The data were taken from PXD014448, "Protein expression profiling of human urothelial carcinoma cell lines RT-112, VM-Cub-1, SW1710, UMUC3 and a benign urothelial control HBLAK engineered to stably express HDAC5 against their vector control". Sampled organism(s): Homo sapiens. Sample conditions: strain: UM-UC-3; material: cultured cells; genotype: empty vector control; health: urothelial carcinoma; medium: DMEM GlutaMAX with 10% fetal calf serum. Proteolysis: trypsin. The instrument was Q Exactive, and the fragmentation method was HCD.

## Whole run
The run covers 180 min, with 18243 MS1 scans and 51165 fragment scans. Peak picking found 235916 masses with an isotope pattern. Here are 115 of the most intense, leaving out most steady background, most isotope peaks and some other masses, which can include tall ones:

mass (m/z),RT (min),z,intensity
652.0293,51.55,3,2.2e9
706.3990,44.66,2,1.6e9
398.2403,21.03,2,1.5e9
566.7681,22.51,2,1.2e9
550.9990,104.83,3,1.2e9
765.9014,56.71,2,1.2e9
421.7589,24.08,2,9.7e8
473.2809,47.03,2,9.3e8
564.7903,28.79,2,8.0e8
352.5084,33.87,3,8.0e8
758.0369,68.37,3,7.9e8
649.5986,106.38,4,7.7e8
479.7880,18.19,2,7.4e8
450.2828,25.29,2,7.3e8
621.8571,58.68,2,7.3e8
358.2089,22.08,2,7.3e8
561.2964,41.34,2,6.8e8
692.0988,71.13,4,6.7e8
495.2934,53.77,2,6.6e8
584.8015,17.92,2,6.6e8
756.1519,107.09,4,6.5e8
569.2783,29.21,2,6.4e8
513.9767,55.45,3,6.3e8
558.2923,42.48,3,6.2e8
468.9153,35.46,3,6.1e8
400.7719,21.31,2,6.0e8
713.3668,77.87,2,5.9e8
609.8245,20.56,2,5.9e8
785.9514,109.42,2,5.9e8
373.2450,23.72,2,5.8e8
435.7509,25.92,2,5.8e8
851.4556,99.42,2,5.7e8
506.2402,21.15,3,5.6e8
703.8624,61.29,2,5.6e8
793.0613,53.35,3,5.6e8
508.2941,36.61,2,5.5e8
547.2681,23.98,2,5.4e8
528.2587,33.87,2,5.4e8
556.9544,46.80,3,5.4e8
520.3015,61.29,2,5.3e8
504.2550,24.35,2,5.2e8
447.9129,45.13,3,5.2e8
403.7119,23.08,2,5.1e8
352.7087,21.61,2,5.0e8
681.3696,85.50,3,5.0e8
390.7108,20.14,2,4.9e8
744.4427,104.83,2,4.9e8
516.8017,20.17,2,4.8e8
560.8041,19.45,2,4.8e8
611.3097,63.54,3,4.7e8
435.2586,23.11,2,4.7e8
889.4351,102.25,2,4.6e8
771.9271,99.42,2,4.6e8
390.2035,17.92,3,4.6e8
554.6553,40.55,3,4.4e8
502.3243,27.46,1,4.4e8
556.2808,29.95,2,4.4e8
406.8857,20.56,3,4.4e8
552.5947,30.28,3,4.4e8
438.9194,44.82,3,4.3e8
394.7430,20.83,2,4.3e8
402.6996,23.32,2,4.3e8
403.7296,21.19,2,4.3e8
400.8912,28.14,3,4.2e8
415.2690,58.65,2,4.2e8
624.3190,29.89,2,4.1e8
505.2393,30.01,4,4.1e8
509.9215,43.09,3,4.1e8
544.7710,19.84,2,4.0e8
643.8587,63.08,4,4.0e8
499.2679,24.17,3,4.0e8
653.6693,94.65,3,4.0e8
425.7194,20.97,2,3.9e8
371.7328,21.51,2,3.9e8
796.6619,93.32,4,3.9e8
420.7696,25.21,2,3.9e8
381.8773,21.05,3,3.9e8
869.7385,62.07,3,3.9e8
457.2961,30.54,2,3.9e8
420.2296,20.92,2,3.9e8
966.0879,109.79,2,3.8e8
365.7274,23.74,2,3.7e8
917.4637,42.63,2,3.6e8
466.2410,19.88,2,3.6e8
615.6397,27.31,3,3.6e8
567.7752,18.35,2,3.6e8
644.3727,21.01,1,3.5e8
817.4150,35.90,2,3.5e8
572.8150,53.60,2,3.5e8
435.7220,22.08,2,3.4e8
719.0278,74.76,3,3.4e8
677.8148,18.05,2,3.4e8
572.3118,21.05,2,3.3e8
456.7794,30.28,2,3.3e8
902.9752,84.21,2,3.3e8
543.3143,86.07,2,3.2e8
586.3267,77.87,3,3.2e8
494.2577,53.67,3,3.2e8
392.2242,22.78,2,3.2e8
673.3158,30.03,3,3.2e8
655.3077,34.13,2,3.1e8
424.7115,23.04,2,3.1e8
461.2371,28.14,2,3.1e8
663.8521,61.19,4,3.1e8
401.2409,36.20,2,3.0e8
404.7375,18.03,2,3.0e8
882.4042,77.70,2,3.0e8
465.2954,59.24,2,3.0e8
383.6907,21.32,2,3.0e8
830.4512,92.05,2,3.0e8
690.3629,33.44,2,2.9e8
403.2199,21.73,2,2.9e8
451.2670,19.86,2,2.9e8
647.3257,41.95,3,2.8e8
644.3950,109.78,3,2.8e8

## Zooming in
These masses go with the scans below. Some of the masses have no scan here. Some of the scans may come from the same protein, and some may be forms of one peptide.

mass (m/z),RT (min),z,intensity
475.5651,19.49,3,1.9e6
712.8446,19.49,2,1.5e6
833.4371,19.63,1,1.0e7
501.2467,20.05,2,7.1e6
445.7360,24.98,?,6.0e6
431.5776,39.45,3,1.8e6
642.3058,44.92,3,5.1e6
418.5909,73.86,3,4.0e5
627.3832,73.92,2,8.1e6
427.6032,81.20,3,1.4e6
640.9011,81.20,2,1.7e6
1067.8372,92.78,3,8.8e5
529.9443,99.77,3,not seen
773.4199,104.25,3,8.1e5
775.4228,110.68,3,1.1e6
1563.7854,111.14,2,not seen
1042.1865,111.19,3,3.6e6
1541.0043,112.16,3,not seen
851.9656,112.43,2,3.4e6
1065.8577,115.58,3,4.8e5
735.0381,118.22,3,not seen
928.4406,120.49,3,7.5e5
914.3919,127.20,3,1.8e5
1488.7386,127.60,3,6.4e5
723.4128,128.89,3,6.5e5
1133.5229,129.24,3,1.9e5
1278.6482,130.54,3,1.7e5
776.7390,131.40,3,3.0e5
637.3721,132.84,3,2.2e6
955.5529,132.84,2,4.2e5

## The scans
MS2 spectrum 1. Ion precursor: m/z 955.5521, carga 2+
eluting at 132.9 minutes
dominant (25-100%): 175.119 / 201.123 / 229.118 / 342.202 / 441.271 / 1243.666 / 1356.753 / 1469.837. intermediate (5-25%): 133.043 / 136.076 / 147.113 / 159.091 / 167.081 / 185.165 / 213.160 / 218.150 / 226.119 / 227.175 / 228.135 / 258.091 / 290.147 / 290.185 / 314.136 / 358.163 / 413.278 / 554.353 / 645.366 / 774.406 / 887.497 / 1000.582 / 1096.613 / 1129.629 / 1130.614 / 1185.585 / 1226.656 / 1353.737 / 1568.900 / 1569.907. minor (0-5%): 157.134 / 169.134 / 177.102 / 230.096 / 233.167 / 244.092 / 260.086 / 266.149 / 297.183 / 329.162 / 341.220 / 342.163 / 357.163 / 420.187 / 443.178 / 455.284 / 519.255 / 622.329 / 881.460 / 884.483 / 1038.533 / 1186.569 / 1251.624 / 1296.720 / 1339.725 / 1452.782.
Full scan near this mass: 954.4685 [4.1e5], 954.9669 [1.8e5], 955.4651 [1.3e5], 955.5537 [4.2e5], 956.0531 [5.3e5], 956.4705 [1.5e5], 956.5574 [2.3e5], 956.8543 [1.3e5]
Top candidate: DLLVLLNEILEQVKDR, 99%
Source protein: Condensin complex subunit 3 (NCAPG, Q9BPX3)
Fragment annotation: y1 (175.119), y2 (290.147), y5 (645.366), y6 (774.406), y7 (887.497), y8 (1000.582), y9 (1129.629), y10 (1243.666), y10^2+ (622.329), y11 (1356.753), y12 (1469.837), y13 (1568.900), b2 (229.118), b3 (342.202), b4 (441.271), b5 (554.353), y10-NH3 (1226.656), y11-NH3 (1339.725), y12-NH3 (1452.782), a2 (201.123), a4 (413.278), int. LV-CO (185.165), int. LV (213.160), int. LL (227.175), int. LN (228.135), int. NE (244.092), int. LLN (341.220), y13 M+1 (1569.907)

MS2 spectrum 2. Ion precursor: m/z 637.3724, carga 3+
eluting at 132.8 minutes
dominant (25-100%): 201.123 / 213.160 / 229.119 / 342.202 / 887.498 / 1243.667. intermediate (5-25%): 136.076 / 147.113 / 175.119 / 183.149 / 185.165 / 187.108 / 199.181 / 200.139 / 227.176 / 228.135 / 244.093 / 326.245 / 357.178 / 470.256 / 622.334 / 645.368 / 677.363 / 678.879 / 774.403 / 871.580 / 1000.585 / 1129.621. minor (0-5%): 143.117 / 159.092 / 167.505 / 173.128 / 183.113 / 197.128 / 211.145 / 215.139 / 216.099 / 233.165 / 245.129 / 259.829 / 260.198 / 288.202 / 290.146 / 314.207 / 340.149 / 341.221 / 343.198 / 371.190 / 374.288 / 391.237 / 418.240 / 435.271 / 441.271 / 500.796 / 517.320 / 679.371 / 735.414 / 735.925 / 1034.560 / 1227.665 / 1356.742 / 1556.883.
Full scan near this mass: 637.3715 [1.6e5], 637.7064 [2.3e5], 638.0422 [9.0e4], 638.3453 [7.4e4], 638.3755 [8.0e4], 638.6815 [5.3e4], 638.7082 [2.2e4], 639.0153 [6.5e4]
The same neutral mass as scan 1, at another charge and at about the same time. The peaks in common include that scan's y5, y6, y7, y8, y9, y10, y10^2+ and y11.
Top candidate: DLLVLLNEILEQVKDR, 99%
Source protein: Condensin complex subunit 3 (NCAPG, Q9BPX3)
Fragment annotation: y1 (175.119), y2 (290.146), y3 (418.240), y5 (645.368), y6 (774.403), y7 (887.498), y8 (1000.585), y8^2+ (500.796), y9 (1129.621), y10 (1243.667), y10^2+ (622.334), y11 (1356.742), y11^2+ (678.879), y12^2+ (735.414), b2 (229.119), b3 (342.202), b4 (441.271), a2 (201.123), a3 (314.207), int. LV-CO (185.165), int. LL-CO (199.181), int. LN-CO (200.139), int. LV (213.160), int. NE-CO (216.099), int. LL (227.176), int. LN (228.135), int. NE (244.093), int. LLV (326.245), int. LLN (341.221), int. VKD (343.198), int. LNE (357.178), int. LEQ (371.190)

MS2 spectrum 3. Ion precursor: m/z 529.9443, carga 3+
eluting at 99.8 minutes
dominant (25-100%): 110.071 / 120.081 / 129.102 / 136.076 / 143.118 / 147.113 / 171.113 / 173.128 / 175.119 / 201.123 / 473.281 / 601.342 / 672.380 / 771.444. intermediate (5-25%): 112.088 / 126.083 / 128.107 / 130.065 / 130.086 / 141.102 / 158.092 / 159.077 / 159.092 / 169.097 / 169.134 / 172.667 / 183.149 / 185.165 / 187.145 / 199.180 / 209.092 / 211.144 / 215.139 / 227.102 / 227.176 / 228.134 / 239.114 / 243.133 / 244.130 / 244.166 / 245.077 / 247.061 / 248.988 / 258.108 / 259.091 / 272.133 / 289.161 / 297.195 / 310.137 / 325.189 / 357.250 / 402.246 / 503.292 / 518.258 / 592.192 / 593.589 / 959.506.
Top candidate: GLEESLGMVAQALNR, 99%
Source protein: Esterase OVCA2 (OVCA2, Q8WZ82)
Fragment annotation: y1 (175.119), y2 (289.161), y3 (402.246), y4 (473.281), y5 (601.342), y6 (672.380), y7 (771.444), y9 (959.506), b2 (171.113), y1-NH3 (158.092), y2-NH3 (272.133), a2 (143.118), immonium R-NH3 (112.088)

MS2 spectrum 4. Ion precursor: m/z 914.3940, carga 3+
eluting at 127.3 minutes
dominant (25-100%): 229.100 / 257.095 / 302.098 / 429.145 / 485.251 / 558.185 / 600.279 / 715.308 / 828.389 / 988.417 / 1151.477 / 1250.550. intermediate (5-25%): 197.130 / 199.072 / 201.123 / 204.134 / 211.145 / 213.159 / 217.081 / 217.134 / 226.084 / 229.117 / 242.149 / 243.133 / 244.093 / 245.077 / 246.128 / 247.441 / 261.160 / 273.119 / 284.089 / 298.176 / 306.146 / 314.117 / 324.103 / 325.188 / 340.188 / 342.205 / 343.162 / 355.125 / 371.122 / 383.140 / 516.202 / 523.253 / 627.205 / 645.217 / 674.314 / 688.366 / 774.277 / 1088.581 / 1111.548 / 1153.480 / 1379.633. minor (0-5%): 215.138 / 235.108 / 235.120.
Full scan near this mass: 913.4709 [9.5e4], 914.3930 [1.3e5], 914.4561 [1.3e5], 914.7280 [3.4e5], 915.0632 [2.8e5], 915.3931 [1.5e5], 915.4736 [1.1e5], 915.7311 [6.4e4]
Top candidate: C[+39.9949]IGDESFALGSQNEVYC[+57.0215]LDDFYR, 75%
Source protein: Filamin-binding LIM protein 1 (FBLIM1, Q8WUP2), if the peptide is right
Fragment annotation: y3 (485.251), y3^2+ (243.133), y4 (600.279), y5 (715.308), y6 (828.389), y7 (988.417), y8 (1151.477), y9 (1250.550), b2 (257.095), b3 (314.117), b4 (429.145), b5 (558.185), b6 (645.217), b6-H2O (627.205), b7-H2O (774.277), a2 (229.100), int. ES-H2O (199.072), int. EV-CO (201.123), int. ES (217.081), int. NE-H2O (226.084), int. EV (229.117), int. SF (235.108), int. ALG (242.149), int. NE (244.093), int. DE (245.077), int. GSQ (273.119), int. GDE-H2O (284.089), int. GDE (302.098), int. SFA (306.146), int. YC[+57.0215] (324.103), int. NEV (343.162)

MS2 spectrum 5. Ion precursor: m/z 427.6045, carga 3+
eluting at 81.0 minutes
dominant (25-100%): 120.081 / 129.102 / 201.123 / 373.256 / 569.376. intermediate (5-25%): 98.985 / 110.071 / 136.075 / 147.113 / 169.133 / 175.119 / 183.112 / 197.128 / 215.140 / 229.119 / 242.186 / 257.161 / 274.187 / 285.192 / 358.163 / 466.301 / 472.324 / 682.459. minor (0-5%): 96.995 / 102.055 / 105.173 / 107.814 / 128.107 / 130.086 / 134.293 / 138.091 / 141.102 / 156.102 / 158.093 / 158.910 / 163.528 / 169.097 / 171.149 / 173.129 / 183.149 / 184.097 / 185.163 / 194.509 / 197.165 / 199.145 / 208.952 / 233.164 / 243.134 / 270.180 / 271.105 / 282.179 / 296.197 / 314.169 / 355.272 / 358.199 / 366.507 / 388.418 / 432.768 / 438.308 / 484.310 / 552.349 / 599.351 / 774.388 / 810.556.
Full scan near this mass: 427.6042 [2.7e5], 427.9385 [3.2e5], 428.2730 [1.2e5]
Top candidate: DLEIKIPVVVR, 99%
Source protein: Succinate--CoA ligase [ADP-forming] subunit beta, mitochondrial (SUCLA2, Q9P2R7)
Fragment annotation: y1 (175.119), y2 (274.187), y3 (373.256), y4 (472.324), y5 (569.376), y5^2+ (285.192), y6 (682.459), y7 (810.556), b2 (229.119), b3 (358.163), y1-NH3 (158.093), y2-NH3 (257.161), y5-NH3 (552.349), a2 (201.123), int. PV-CO (169.133), int. VV-CO (171.149), int. PV (197.128), int. VV (199.145), int. LE-CO (215.140), int. IK (242.186), int. LE (243.134), int. PVV (296.197), int. IKI (355.272), int. KIPV (438.308), int. LEIK (484.310), immonium E (102.055)

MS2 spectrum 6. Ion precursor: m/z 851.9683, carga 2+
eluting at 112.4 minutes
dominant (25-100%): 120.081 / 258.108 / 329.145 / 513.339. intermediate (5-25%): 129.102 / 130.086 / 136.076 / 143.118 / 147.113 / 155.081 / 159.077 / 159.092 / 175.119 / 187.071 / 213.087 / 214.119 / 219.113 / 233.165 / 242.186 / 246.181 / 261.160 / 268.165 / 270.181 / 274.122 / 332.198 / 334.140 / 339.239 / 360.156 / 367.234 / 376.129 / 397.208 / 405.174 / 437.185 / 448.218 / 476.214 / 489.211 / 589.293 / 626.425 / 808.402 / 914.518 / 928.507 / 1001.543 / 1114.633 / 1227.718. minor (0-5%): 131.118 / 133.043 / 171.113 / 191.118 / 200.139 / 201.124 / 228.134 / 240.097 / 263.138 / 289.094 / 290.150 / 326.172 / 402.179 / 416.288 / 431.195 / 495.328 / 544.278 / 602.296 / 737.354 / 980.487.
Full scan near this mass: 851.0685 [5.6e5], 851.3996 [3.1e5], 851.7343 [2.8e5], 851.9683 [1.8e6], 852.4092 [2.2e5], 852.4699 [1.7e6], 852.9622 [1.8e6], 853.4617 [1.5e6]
Top candidate: DAAAFLLSC[+57.0215]QIPGLVK, 99%
Source protein: Clustered mitochondria protein homolog (CLUH, O75153)
Fragment annotation: y1 (147.113), y2 (246.181), y4 (416.288), y5 (513.339), y6 (626.425), y8 (914.518), y9 (1001.543), y10 (1114.633), y11 (1227.718), b2 (187.071), b3 (258.108), b4 (329.145), b5 (476.214), b6 (589.293), y1-H2O (129.102), y1-NH3 (130.086), b3-H2O (240.097), a2 (159.077), a5 (448.218), int. GL-CO (143.118), int. PG (155.081), int. GL (171.113), int. AF-CO (191.118), int. LS (201.124), int. AAA (214.119), int. AF (219.113), int. FL-CO (233.165), int. FL (261.160), int. IPG (268.165), int. GLV (270.181), int. AAF (290.150), int. AFL (332.198), int. PGLV (367.234), int. SC[+57.0215]Q (376.129), int. C[+57.0215]QI (402.179), int. LSC[+57.0215]Q (489.211), immonium F (120.081), immonium C(cam) (133.043)

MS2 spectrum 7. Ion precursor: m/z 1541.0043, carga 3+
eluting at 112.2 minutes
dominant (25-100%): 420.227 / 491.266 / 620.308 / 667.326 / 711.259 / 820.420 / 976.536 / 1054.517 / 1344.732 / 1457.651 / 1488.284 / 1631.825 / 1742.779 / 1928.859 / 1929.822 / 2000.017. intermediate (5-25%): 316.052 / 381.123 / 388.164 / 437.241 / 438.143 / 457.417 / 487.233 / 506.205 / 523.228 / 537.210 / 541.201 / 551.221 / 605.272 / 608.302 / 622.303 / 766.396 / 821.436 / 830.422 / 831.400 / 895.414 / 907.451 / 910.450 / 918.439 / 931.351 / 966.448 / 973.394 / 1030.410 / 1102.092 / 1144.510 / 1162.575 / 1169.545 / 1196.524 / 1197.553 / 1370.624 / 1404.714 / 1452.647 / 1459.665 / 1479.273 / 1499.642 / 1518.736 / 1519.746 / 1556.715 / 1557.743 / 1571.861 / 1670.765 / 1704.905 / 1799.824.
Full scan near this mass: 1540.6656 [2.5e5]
Top candidate: no reliable match

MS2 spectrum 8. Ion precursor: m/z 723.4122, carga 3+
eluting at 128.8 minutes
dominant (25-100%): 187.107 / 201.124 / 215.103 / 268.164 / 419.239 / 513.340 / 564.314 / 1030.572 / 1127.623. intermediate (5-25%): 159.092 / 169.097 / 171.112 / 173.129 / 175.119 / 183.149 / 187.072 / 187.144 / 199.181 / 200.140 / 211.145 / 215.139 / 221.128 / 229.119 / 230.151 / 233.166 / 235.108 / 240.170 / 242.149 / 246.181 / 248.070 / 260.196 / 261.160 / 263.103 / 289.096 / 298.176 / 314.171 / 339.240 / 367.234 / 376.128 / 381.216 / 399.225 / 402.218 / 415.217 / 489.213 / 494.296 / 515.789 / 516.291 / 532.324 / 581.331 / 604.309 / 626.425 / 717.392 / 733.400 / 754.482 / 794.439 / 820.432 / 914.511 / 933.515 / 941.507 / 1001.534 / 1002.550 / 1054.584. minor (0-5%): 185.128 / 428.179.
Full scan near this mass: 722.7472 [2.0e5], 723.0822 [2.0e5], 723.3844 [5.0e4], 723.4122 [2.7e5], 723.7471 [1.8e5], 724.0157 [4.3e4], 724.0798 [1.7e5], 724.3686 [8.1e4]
Relative to scan 6, the neutral mass is about 465.29 Da heavier. Shared peaks include scan 6's y2, y5, y6, y8 and y9. Shifted by that mass: scan 6's b4 to 794.439 (b8 here), b5 to 941.507 (b9 here), b6 to 1054.584 (b10 here).
Top candidate: [-17.0265]-QLLKDAAAFLLSC[+57.0215]QIPGLVK, 99%
Source protein: Clustered mitochondria protein homolog (CLUH, O75153)
Fragment annotation: y2 (246.181), y5 (513.340), y6 (626.425), y7 (754.482), y8 (914.511), y9 (1001.534), b5 (581.331), b8 (794.439), b9 (941.507), b10 (1054.584), b19-H2O^2+ (1002.550), int. IPG (268.164), int. PGLV (367.234), int. SC[+57.0215]Q (376.128), int. LSC[+57.0215]Q (489.213)

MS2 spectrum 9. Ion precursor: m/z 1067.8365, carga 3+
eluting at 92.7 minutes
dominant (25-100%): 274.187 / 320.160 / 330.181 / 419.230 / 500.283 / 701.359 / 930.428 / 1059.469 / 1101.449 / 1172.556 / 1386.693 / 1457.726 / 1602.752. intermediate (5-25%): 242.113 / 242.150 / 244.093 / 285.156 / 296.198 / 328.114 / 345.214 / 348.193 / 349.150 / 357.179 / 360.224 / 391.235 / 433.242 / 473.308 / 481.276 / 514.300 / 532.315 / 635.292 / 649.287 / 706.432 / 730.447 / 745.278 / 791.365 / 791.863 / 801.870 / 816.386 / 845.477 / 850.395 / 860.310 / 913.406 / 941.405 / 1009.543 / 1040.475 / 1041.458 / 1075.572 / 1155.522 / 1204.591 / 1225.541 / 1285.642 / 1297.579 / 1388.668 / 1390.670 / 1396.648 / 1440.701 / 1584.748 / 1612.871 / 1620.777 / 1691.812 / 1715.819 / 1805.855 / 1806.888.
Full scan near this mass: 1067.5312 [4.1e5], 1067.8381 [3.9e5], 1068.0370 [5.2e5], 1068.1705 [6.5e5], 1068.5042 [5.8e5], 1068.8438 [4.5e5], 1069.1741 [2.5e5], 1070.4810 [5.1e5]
Top candidate: LQDPKDDEC[+57.0215]PVVNAYATLIENDSNPEVR, 99%
Source protein: Condensin complex subunit 3 (NCAPG, Q9BPX3)
Fragment annotation: y2 (274.187), y4 (500.283), y6 (701.359), y7 (816.386), y8 (930.428), y9 (1059.469), y10 (1172.556), y11 (1285.642), y12 (1386.693), y13 (1457.726), y14 (1620.777), y15 (1691.812), y16 (1805.855), b2 (242.150), b3 (357.179), b9 (1101.449), b11 (1297.579), b11^2+ (649.287), b12 (1396.648), b14^2+ (791.365), y8-NH3 (913.406), y9-H2O (1041.458), y10-NH3 (1155.522), y13-NH3 (1440.701), int. QD (244.093), int. VNA (285.156), int. PVV (296.198), int. NAY (349.150), int. PVVNA (481.276), int. PKDDEC[+57.0215] (745.278), b14^2+ M+1 (791.863)
Probable second peptide in the scan: VTFALPDDAETEDTGVLNVK [z=2] - b3 (348.193), y3 (360.224), b4 (419.230), y4 (473.308), b5 (532.315), y7 (730.447), y8 (845.477), y13 (1390.670), y15 (1602.752)

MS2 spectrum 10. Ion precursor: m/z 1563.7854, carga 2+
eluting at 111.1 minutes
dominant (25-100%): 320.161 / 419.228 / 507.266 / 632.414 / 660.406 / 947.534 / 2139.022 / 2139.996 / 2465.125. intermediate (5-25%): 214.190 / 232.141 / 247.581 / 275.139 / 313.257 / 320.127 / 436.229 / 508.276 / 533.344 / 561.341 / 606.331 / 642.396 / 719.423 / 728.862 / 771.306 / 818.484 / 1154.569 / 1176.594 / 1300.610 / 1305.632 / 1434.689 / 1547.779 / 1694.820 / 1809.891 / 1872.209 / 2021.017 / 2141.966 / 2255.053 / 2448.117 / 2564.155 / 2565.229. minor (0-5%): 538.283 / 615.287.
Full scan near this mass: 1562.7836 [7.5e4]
Top candidate: KITAFVPNDGC[+57.0215]LNFIEENDEVLVAGFGR at M+2, 99%
Source protein: Small ribosomal subunit protein uS12 (RPS23, P62266)
Fragment annotation: y2 (232.141), y4 (436.229), y5 (507.266), y6 (606.331), y7 (719.423), y8 (818.484), y9 (947.534), y11 (1176.594), y12 (1305.632), y13 (1434.689), y14 (1547.779), y15 (1694.820), y19 (2139.022), y22 (2465.125), b5 (561.341), b6 (660.406), y22-NH3 (2448.117), b6-H2O (642.396), a2 (214.190), a5 (533.344), a6 (632.414), int. TAF (320.161), int. TAFV (419.228)

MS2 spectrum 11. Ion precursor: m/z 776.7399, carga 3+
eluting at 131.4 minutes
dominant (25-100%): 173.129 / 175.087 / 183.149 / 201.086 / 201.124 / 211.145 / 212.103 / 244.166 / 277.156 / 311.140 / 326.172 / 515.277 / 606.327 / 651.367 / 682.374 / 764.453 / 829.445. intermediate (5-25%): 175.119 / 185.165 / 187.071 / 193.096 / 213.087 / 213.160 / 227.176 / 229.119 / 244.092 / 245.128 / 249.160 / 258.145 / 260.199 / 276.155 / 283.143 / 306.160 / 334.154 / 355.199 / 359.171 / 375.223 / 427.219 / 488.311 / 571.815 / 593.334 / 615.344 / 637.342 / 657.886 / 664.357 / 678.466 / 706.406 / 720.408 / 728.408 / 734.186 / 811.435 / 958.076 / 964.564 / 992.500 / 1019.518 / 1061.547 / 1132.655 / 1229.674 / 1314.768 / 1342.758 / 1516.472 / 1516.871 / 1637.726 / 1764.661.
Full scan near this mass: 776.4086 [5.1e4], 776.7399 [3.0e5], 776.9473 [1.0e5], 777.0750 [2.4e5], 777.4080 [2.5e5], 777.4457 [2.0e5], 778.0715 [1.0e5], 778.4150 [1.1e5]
Top candidate: TPLDLAAFYGDAETVLYLVEK, 99%
Source protein: Protein TANC1 (TANC1, Q9C0D5)
Fragment annotation: y2 (276.155), y3 (375.223), y4 (488.311), y5 (651.367), y6 (764.453), y8 (964.564), b4 (427.219), b7 (682.374), b8 (829.445), b9 (992.500), y2-H2O (258.145), b6-H2O (593.334), b7-H2O (664.357), b8-H2O (811.435), int. GDA (244.092), int. PLD (326.172)

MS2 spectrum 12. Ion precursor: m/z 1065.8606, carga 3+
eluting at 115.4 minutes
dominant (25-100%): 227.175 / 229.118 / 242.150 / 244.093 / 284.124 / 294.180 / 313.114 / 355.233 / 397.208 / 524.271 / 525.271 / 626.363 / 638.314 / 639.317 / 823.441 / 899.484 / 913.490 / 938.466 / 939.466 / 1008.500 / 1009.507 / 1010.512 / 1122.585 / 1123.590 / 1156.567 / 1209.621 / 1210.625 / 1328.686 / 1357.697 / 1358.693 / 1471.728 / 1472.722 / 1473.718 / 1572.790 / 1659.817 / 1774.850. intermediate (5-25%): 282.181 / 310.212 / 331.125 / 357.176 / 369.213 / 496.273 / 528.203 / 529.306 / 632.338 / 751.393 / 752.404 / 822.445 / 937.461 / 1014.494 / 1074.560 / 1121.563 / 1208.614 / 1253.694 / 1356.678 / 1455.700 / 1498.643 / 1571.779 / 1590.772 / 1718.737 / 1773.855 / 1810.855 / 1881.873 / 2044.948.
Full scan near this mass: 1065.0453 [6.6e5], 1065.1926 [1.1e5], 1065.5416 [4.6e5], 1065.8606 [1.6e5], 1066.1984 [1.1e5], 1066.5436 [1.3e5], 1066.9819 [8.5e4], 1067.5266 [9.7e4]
Top candidate: ADPIVGSLEPGIYAGYFDWKDC[+57.0215]LPPTGVR at M+2, 90%
Source protein: Exocyst complex component 2 (EXOC2, Q96KP1)
Fragment annotation: y5 (529.306), y6 (626.363), y8 (899.484), y9 (1014.494), y11 (1328.686), y13 (1590.772), y15 (1810.855), y16 (1881.873), y17 (2044.948), y20^2+ (1156.567), y26^2+ (1455.700), b3 (284.124), b4 (397.208), b5 (496.273), y13-H2O (1572.790), a4 (369.213), int. PIV (310.212)

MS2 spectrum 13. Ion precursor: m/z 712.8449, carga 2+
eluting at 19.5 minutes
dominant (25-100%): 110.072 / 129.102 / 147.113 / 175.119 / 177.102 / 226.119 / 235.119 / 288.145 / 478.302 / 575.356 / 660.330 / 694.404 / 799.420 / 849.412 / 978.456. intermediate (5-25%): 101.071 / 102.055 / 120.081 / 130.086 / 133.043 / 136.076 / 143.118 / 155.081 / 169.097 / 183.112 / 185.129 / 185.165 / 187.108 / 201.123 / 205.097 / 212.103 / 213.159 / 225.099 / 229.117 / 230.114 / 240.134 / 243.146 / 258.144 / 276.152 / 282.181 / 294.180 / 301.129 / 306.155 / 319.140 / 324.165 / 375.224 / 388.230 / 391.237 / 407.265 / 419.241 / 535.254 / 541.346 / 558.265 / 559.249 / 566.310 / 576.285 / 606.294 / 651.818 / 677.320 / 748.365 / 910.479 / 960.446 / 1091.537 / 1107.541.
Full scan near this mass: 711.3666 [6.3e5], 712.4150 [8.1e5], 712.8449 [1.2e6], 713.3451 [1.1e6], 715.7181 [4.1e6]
Top candidate: GFNKETAAAC[+57.0215]VEK, 99%
Source protein: Translin (TSN, Q15631)
Fragment annotation: y1 (147.113), y2 (276.152), y3 (375.224), y4 (535.254), y5 (606.294), y8 (849.412), y9 (978.456), b2 (205.097), b3 (319.140), b6 (677.320), b7 (748.365), y1-H2O (129.102), y1-NH3 (130.086), y2-H2O (258.144), y9-H2O (960.446), b3-H2O (301.129), b5-H2O (558.265), b5-NH3 (559.249), a2 (177.102), immonium E (102.055), immonium F (120.081), immonium C(cam) (133.043)

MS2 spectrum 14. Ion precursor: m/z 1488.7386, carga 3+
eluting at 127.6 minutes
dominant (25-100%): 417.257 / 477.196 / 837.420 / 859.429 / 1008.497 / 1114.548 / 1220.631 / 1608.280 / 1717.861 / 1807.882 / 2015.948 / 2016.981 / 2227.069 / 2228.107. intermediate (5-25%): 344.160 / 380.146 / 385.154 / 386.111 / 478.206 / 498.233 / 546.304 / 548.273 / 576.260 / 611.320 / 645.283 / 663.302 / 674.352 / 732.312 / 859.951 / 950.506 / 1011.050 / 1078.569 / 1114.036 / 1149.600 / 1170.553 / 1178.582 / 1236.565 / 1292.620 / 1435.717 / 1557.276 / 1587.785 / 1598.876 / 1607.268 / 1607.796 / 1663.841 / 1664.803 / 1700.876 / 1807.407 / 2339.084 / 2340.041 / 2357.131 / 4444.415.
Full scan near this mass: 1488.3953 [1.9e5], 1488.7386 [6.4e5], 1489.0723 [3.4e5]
Top candidate: WSPTYDVSSILTSIQSLLDEPNPNSPANSQAAQLYQENKR at M+2, 90%
Source protein: Ubiquitin-conjugating enzyme E2 A (UBE2A, P49459) (or a close relative)
Fragment annotation: y3 (417.257), y4 (546.304), y5 (674.352), y6 (837.420), y7 (950.506), y8 (1078.569), y9 (1149.600), y10 (1220.631), y12 (1435.717), y15 (1717.861), y15^2+ (859.429), y18^2+ (1008.497), y20 (2227.069), y20^2+ (1114.036), y21^2+ (1178.582), y23^2+ (1292.620), y29^2+ (1607.268), y30^2+ (1663.841), y33^2+ (1807.407), y21-NH3 (2339.084), b6-H2O (732.312), int. TYD (380.146), int. PTYD (477.196), int. PANSQ (498.233), int. PTYDVS (663.302)

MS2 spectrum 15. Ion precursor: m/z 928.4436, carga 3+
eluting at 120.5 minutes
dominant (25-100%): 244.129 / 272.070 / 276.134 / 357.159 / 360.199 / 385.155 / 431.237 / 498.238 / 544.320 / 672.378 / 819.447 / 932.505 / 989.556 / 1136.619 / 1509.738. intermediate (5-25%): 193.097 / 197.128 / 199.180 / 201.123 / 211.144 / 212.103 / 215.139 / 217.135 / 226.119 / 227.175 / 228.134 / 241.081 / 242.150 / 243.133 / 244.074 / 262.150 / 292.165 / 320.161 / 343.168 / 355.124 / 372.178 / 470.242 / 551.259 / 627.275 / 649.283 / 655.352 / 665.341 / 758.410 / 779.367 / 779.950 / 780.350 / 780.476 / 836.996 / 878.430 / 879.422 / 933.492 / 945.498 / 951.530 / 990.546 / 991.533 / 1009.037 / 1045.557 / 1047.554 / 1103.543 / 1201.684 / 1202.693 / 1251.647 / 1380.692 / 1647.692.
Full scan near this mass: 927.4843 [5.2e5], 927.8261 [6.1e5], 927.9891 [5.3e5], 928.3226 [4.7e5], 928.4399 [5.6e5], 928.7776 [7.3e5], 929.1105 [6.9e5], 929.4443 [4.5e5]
Top candidate: C[+57.0215]Q[-17.0265]ILEEQDFKEEDFGLFQLAGQR, 75%
Source protein: Glomulin (GLMN, Q92990), if the peptide is right
Fragment annotation: y3 (360.199), y4 (431.237), y5 (544.320), y6 (672.378), y7 (819.447), y9 (989.556), y10 (1136.619), y11 (1251.647), y12 (1380.692), y13 (1509.738), b2 (272.070), b3 (385.155), b4 (498.238), b5 (627.275), b13 (1647.692), y6-NH3 (655.352), a2 (244.074), a3 (357.159), a4 (470.242), int. IL-CO (199.180), int. LE-CO (215.139), int. IL (227.175), int. QL (242.150), int. LE (243.133), int. FQ (276.134), int. LEE (372.178)

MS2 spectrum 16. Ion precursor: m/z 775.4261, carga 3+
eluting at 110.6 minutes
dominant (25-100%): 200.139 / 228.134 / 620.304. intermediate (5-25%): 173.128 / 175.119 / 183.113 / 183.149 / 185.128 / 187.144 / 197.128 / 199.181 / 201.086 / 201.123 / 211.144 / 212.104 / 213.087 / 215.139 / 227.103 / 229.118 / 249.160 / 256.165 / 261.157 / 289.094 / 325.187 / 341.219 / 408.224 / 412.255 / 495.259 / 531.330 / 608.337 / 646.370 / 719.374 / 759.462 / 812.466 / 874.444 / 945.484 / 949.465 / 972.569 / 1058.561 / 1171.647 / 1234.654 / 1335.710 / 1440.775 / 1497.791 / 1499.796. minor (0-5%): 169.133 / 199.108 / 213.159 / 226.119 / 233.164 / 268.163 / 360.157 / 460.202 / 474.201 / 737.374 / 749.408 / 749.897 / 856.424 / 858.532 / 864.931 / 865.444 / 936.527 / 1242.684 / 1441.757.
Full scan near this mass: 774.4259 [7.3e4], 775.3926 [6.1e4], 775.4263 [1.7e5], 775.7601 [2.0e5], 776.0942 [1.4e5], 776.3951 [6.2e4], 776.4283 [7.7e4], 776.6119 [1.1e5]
Top candidate: VKNFAVIYLVDITEVPDFNK, 90%
Source protein: Thioredoxin-like protein 4A (TXNL4A, P83876)
Fragment annotation: y2 (261.157), y3 (408.224), y5 (620.304), y6 (719.374), y8 (949.465), b2-NH3 (211.144), b3-NH3 (325.187)

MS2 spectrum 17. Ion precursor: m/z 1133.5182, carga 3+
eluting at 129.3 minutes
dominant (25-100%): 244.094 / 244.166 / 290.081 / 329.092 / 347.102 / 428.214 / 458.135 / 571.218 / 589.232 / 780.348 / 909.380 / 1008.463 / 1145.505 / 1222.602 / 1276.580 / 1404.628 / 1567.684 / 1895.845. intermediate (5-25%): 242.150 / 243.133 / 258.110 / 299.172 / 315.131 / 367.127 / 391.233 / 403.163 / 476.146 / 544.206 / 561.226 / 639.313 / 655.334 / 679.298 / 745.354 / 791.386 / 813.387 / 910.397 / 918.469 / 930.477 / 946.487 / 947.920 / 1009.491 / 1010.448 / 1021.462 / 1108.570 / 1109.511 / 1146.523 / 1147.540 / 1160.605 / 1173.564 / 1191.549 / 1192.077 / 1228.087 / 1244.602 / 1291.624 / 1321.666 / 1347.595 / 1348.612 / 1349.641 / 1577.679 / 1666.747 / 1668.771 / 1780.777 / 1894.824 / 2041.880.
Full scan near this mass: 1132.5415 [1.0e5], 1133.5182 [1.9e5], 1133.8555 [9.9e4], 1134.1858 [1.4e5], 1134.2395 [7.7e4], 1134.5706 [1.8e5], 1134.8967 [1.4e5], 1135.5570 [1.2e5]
Top candidate: EGC[+57.0215]ELINEALNLFNNVYGAMHVETC[+57.0215]AC[+57.0215]LR at M+1, 90%; else EGC[+57.0215]ELIN[+0.9840]EALNLFNNVYGAMHVETC[+57.0215]AC[+57.0215]LR, 5%
Source protein: Clustered mitochondria protein homolog (CLUH, O75153)
Fragment annotation (top candidate): y5 (679.298), y6 (780.348), y7 (909.380), y8 (1008.463), y9 (1145.505), y10 (1276.580), y11 (1347.595), y12 (1404.628), y13 (1567.684), y14 (1666.747), y15 (1780.777), y16 (1894.824), y16^2+ (947.920), y17 (2041.880), y17^2+ (1021.462), y20^2+ (1191.549), y22^2+ (1291.624), y23^2+ (1348.612), b3 (347.102), b4 (476.146), b5 (589.232), b3-H2O (329.092), b4-H2O (458.135), b5-H2O (571.218), int. EL (243.133), int. NE (244.094), int. C[+57.0215]E (290.081), int. ALN (299.172), int. NEA (315.131), int. C[+57.0215]EL (403.163), int. INEA (428.214)

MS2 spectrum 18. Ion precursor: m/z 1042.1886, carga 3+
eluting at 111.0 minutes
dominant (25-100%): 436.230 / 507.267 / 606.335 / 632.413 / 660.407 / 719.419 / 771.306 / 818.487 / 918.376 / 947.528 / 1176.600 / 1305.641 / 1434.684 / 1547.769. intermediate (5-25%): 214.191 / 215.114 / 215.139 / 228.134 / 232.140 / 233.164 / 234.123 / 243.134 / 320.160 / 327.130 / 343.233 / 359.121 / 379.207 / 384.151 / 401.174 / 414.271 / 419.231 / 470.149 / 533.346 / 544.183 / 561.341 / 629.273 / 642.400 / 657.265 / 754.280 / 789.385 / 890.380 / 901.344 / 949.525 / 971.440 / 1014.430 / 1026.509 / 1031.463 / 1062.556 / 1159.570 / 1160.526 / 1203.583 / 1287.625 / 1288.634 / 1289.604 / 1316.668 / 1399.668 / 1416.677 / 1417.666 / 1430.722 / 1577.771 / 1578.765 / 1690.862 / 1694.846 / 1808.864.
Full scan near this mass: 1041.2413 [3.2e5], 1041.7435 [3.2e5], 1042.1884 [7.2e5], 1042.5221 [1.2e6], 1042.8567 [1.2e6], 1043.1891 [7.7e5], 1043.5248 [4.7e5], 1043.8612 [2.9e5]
Top candidate: KITAFVPNDGC[+57.0215]LNFIEENDEVLVAGFGR, 99%
Source protein: Small ribosomal subunit protein uS12 (RPS23, P62266)
Fragment annotation: y2 (232.140), y3 (379.207), y4 (436.230), y5 (507.267), y6 (606.335), y7 (719.419), y8 (818.487), y9 (947.528), y10 (1062.556), y11 (1176.600), y12 (1305.641), y13 (1434.684), y14 (1547.769), y15 (1694.846), y16 (1808.864), b3 (343.233), b4 (414.271), b5 (561.341), b6 (660.407), b11 (1203.583), b12 (1316.668), b14 (1577.771), b14^2+ (789.385), b15 (1690.862), y2-NH3 (215.114), y11-NH3 (1159.570), y12-H2O (1287.625), y13-H2O (1416.677), y13-NH3 (1417.666), b6-H2O (642.400), a2 (214.191), a5 (533.346), a6 (632.413), int. IT (215.139), int. LN (228.134), int. IE (243.134), int. TAF (320.160), int. PND (327.130), int. END (359.121), int. PNDG (384.151), int. TAFV (419.231), int. PNDGC[+57.0215] (544.183), int. PNDGC[+57.0215]L (657.265), y12-H2O M+1 (1288.634), b14 M+1 (1578.765)

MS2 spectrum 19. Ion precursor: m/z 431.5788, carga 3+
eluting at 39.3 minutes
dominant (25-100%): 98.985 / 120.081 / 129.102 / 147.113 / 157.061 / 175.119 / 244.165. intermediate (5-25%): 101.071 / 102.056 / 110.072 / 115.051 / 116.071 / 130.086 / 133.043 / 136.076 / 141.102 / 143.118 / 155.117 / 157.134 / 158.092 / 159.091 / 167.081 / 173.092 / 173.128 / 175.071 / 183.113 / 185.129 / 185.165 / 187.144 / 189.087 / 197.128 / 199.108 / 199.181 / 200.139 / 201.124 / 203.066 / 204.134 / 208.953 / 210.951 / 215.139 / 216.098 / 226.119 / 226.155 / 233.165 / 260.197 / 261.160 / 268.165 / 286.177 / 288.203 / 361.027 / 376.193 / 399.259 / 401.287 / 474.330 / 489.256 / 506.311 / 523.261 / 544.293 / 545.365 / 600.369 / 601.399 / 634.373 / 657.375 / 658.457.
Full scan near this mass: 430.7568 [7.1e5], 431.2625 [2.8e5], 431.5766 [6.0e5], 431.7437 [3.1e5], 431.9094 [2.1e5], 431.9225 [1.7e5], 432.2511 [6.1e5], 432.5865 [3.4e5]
Top candidate: KAIAC[+57.0215]LLFGGSR, 99%
Source protein: DNA replication licensing factor MCM5 (MCM5, P33992)
Fragment annotation: y1 (175.119), y4 (376.193), y5 (523.261), b2 (200.139), b5 (544.293), b6 (657.375), y1-NH3 (158.092), b2-NH3 (183.113), immonium F (120.081), immonium C(cam) (133.043)

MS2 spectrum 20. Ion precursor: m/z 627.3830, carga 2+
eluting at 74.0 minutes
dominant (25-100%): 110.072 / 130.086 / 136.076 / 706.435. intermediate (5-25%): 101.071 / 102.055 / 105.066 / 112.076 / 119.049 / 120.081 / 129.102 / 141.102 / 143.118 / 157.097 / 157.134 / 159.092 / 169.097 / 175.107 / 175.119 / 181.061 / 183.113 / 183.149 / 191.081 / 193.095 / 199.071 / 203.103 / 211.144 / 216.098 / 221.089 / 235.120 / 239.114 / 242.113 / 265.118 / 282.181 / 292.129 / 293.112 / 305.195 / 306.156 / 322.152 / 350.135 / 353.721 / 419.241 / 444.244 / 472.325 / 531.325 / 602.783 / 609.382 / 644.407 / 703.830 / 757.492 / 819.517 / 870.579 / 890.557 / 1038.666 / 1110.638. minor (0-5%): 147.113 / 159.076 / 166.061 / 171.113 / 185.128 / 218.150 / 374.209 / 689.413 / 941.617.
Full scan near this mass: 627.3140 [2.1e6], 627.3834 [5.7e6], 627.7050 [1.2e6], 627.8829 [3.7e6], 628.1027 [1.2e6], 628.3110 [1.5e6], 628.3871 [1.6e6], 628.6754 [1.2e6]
Top candidate: SQPAILLLTAAR, 90%
Source protein: Torsin-1A-interacting protein 1 (TOR1AIP1, Q5JTV8)
Fragment annotation: y1 (175.119), y5 (531.325), y6 (644.407), y7 (757.492), y8 (870.579), y9 (941.617), y10 (1038.666), b2 (216.098), b2-NH3 (199.071), immonium Q (101.071)

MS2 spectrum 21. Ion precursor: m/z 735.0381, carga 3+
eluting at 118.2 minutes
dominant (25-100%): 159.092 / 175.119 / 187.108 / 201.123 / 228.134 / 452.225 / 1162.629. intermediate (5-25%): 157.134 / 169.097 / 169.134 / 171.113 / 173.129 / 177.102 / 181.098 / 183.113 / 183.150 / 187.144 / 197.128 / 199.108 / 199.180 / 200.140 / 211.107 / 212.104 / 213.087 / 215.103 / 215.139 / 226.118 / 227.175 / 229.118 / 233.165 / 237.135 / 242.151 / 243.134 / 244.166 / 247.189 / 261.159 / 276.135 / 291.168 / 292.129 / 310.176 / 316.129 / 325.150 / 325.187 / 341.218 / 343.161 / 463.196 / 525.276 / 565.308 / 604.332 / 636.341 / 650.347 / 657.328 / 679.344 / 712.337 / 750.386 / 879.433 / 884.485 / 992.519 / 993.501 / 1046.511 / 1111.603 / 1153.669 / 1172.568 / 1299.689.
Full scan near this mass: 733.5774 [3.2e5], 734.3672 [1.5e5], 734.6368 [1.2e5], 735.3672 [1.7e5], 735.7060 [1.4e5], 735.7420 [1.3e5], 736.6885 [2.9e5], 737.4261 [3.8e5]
Top candidate: DVQWEFVHGLLENAIYGGR, 99%
Source protein: Cytoplasmic dynein 2 heavy chain 1 (DYNC2H1, Q8NCM8)
Fragment annotation: y1 (175.119), y4 (452.225), y5 (565.308), y6 (636.341), y7 (750.386), y8 (879.433), y9 (992.519), y11 (1162.629), y12 (1299.689), y12^2+ (650.347), b2 (215.103), b3 (343.161), b3-H2O (325.150), a2 (187.108), int. GL (171.113), int. LL-CO (199.180), int. VQ-CO (200.140), int. LE-CO (215.139), int. LL (227.175), int. VQ (228.134), int. VH (237.135), int. LE (243.134), int. WE (316.129), int. WEF (463.196), immonium W (159.092)

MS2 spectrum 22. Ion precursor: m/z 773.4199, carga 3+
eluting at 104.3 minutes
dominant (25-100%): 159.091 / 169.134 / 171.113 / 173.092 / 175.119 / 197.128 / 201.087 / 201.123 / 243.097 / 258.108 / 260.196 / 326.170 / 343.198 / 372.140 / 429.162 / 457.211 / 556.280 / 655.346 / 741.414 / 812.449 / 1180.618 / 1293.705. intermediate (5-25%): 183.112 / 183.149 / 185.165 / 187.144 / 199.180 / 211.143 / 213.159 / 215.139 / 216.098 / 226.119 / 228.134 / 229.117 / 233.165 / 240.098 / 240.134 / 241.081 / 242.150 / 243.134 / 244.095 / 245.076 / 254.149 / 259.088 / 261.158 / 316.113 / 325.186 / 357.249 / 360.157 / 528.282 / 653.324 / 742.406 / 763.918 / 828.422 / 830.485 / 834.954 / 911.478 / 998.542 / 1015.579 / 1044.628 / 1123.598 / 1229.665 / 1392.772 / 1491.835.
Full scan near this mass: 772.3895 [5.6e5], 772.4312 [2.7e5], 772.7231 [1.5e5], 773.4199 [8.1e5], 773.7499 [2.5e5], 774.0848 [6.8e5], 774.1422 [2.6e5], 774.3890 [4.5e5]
Top candidate: AEGIPVEMVVIGDDSAFTVLKK, 90%
Source protein: Triokinase/FMN cyclase (TKFC, Q3LXA3)
Fragment annotation: y10 (1123.598), y11 (1180.618), y12 (1293.705), y13 (1392.772), y14 (1491.835), b2 (201.087), b3 (258.108), b3-H2O (240.098), a2 (173.092), int. PVE (326.170), int. VEM (360.157), int. PVEM (457.211), int. PVEMV (556.280), int. PVEMVV (655.346)

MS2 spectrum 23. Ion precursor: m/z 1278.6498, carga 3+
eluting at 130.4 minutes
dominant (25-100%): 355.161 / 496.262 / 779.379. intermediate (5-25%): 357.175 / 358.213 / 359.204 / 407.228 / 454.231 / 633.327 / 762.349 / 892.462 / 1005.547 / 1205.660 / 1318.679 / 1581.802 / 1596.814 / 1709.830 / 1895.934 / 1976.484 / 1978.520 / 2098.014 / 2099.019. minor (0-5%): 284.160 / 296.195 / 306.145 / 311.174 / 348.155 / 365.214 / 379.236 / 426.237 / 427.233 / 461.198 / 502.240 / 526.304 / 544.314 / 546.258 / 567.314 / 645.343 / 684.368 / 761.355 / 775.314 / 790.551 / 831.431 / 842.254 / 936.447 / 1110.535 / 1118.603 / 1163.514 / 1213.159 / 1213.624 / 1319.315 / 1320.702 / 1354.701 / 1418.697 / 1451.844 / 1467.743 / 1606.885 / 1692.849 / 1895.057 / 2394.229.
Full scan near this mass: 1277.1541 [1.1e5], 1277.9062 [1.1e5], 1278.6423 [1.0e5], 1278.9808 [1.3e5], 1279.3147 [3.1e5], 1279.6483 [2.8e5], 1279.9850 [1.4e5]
Top candidate: FGTPLFSVYDNLSPVVTTWQNFDSLLIPADHPSR, 90%
Source protein: Phenylalanine--tRNA ligase, mitochondrial (FARS2, O95363)
Fragment annotation: y3 (359.204), y4 (496.262), y7 (779.379), y8 (892.462), y9 (1005.547), y11 (1205.660), y12 (1320.702), y13 (1467.743), y14 (1581.802), y16 (1895.934), y18 (2098.014), b3 (306.145), y7-NH3 (762.349), y15-NH3 (1692.849), b6-H2O (645.343), b8-H2O (831.431), int. SPV (284.160), int. PVV (296.195), int. PLF (358.213), int. PLFSV (544.314), int. PVVTTW (684.368), y18 M+1 (2099.019)

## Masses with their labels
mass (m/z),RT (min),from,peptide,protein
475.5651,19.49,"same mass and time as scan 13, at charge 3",GFNKETAAAC[+57.0215]VEK,TSN
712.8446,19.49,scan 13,GFNKETAAAC[+57.0215]VEK,TSN
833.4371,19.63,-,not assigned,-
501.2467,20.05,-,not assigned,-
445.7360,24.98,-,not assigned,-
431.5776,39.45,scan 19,KAIAC[+57.0215]LLFGGSR,MCM5
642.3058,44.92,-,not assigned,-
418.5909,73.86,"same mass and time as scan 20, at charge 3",SQPAILLLTAAR,TOR1AIP1
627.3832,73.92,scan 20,SQPAILLLTAAR,TOR1AIP1
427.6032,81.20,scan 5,DLEIKIPVVVR,SUCLA2
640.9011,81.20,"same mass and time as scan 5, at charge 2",DLEIKIPVVVR,SUCLA2
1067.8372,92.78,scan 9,LQDPKDDEC[+57.0215]PVVNAYATLIENDSNPEVR,NCAPG
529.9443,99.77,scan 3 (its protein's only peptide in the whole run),GLEESLGMVAQALNR,OVCA2 (rests on one peptide)
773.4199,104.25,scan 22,AEGIPVEMVVIGDDSAFTVLKK,TKFC
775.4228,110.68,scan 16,VKNFAVIYLVDITEVPDFNK,TXNL4A
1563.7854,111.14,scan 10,KITAFVPNDGC[+57.0215]LNFIEENDEVLVAGFGR at M+2,RPS23
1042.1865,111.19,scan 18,KITAFVPNDGC[+57.0215]LNFIEENDEVLVAGFGR,RPS23
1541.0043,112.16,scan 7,not assigned,-
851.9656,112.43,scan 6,DAAAFLLSC[+57.0215]QIPGLVK,CLUH
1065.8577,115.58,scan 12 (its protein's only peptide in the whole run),ADPIVGSLEPGIYAGYFDWKDC[+57.0215]LPPTGVR at M+2,EXOC2 (rests on one peptide)
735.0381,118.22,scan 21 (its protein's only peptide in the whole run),DVQWEFVHGLLENAIYGGR,DYNC2H1 (rests on one peptide)
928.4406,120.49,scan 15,C[+57.0215]Q[-17.0265]ILEEQDFKEEDFGLFQLAGQR (uncertain),"GLMN, if the peptide is right"
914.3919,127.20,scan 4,C[+39.9949]IGDESFALGSQNEVYC[+57.0215]LDDFYR (uncertain),"FBLIM1, if the peptide is right"
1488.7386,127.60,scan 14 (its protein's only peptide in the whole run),WSPTYDVSSILTSIQSLLDEPNPNSPANSQAAQLYQENKR at M+2,UBE2A (or a close relative) (rests on one peptide)
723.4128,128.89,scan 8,[-17.0265]-QLLKDAAAFLLSC[+57.0215]QIPGLVK,CLUH
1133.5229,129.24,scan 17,EGC[+57.0215]ELINEALNLFNNVYGAMHVETC[+57.0215]AC[+57.0215]LR at M+1,CLUH
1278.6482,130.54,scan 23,FGTPLFSVYDNLSPVVTTWQNFDSLLIPADHPSR,FARS2
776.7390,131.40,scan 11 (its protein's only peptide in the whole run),TPLDLAAFYGDAETVLYLVEK,TANC1 (rests on one peptide)
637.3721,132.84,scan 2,DLLVLLNEILEQVKDR,NCAPG
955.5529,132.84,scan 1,DLLVLLNEILEQVKDR,NCAPG

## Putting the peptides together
- Scans 1, 2 and 9: 2 peptides of Condensin complex subunit 3 (NCAPG, Q9BPX3). These scans cover residues 169-196 and 866-881 of its 1015 residues.
- Scans 6, 8 and 17: 3 peptides of Clustered mitochondria protein homolog (CLUH, O75153). These scans cover residues 741-760 and 996-1024 of its 1309 residues.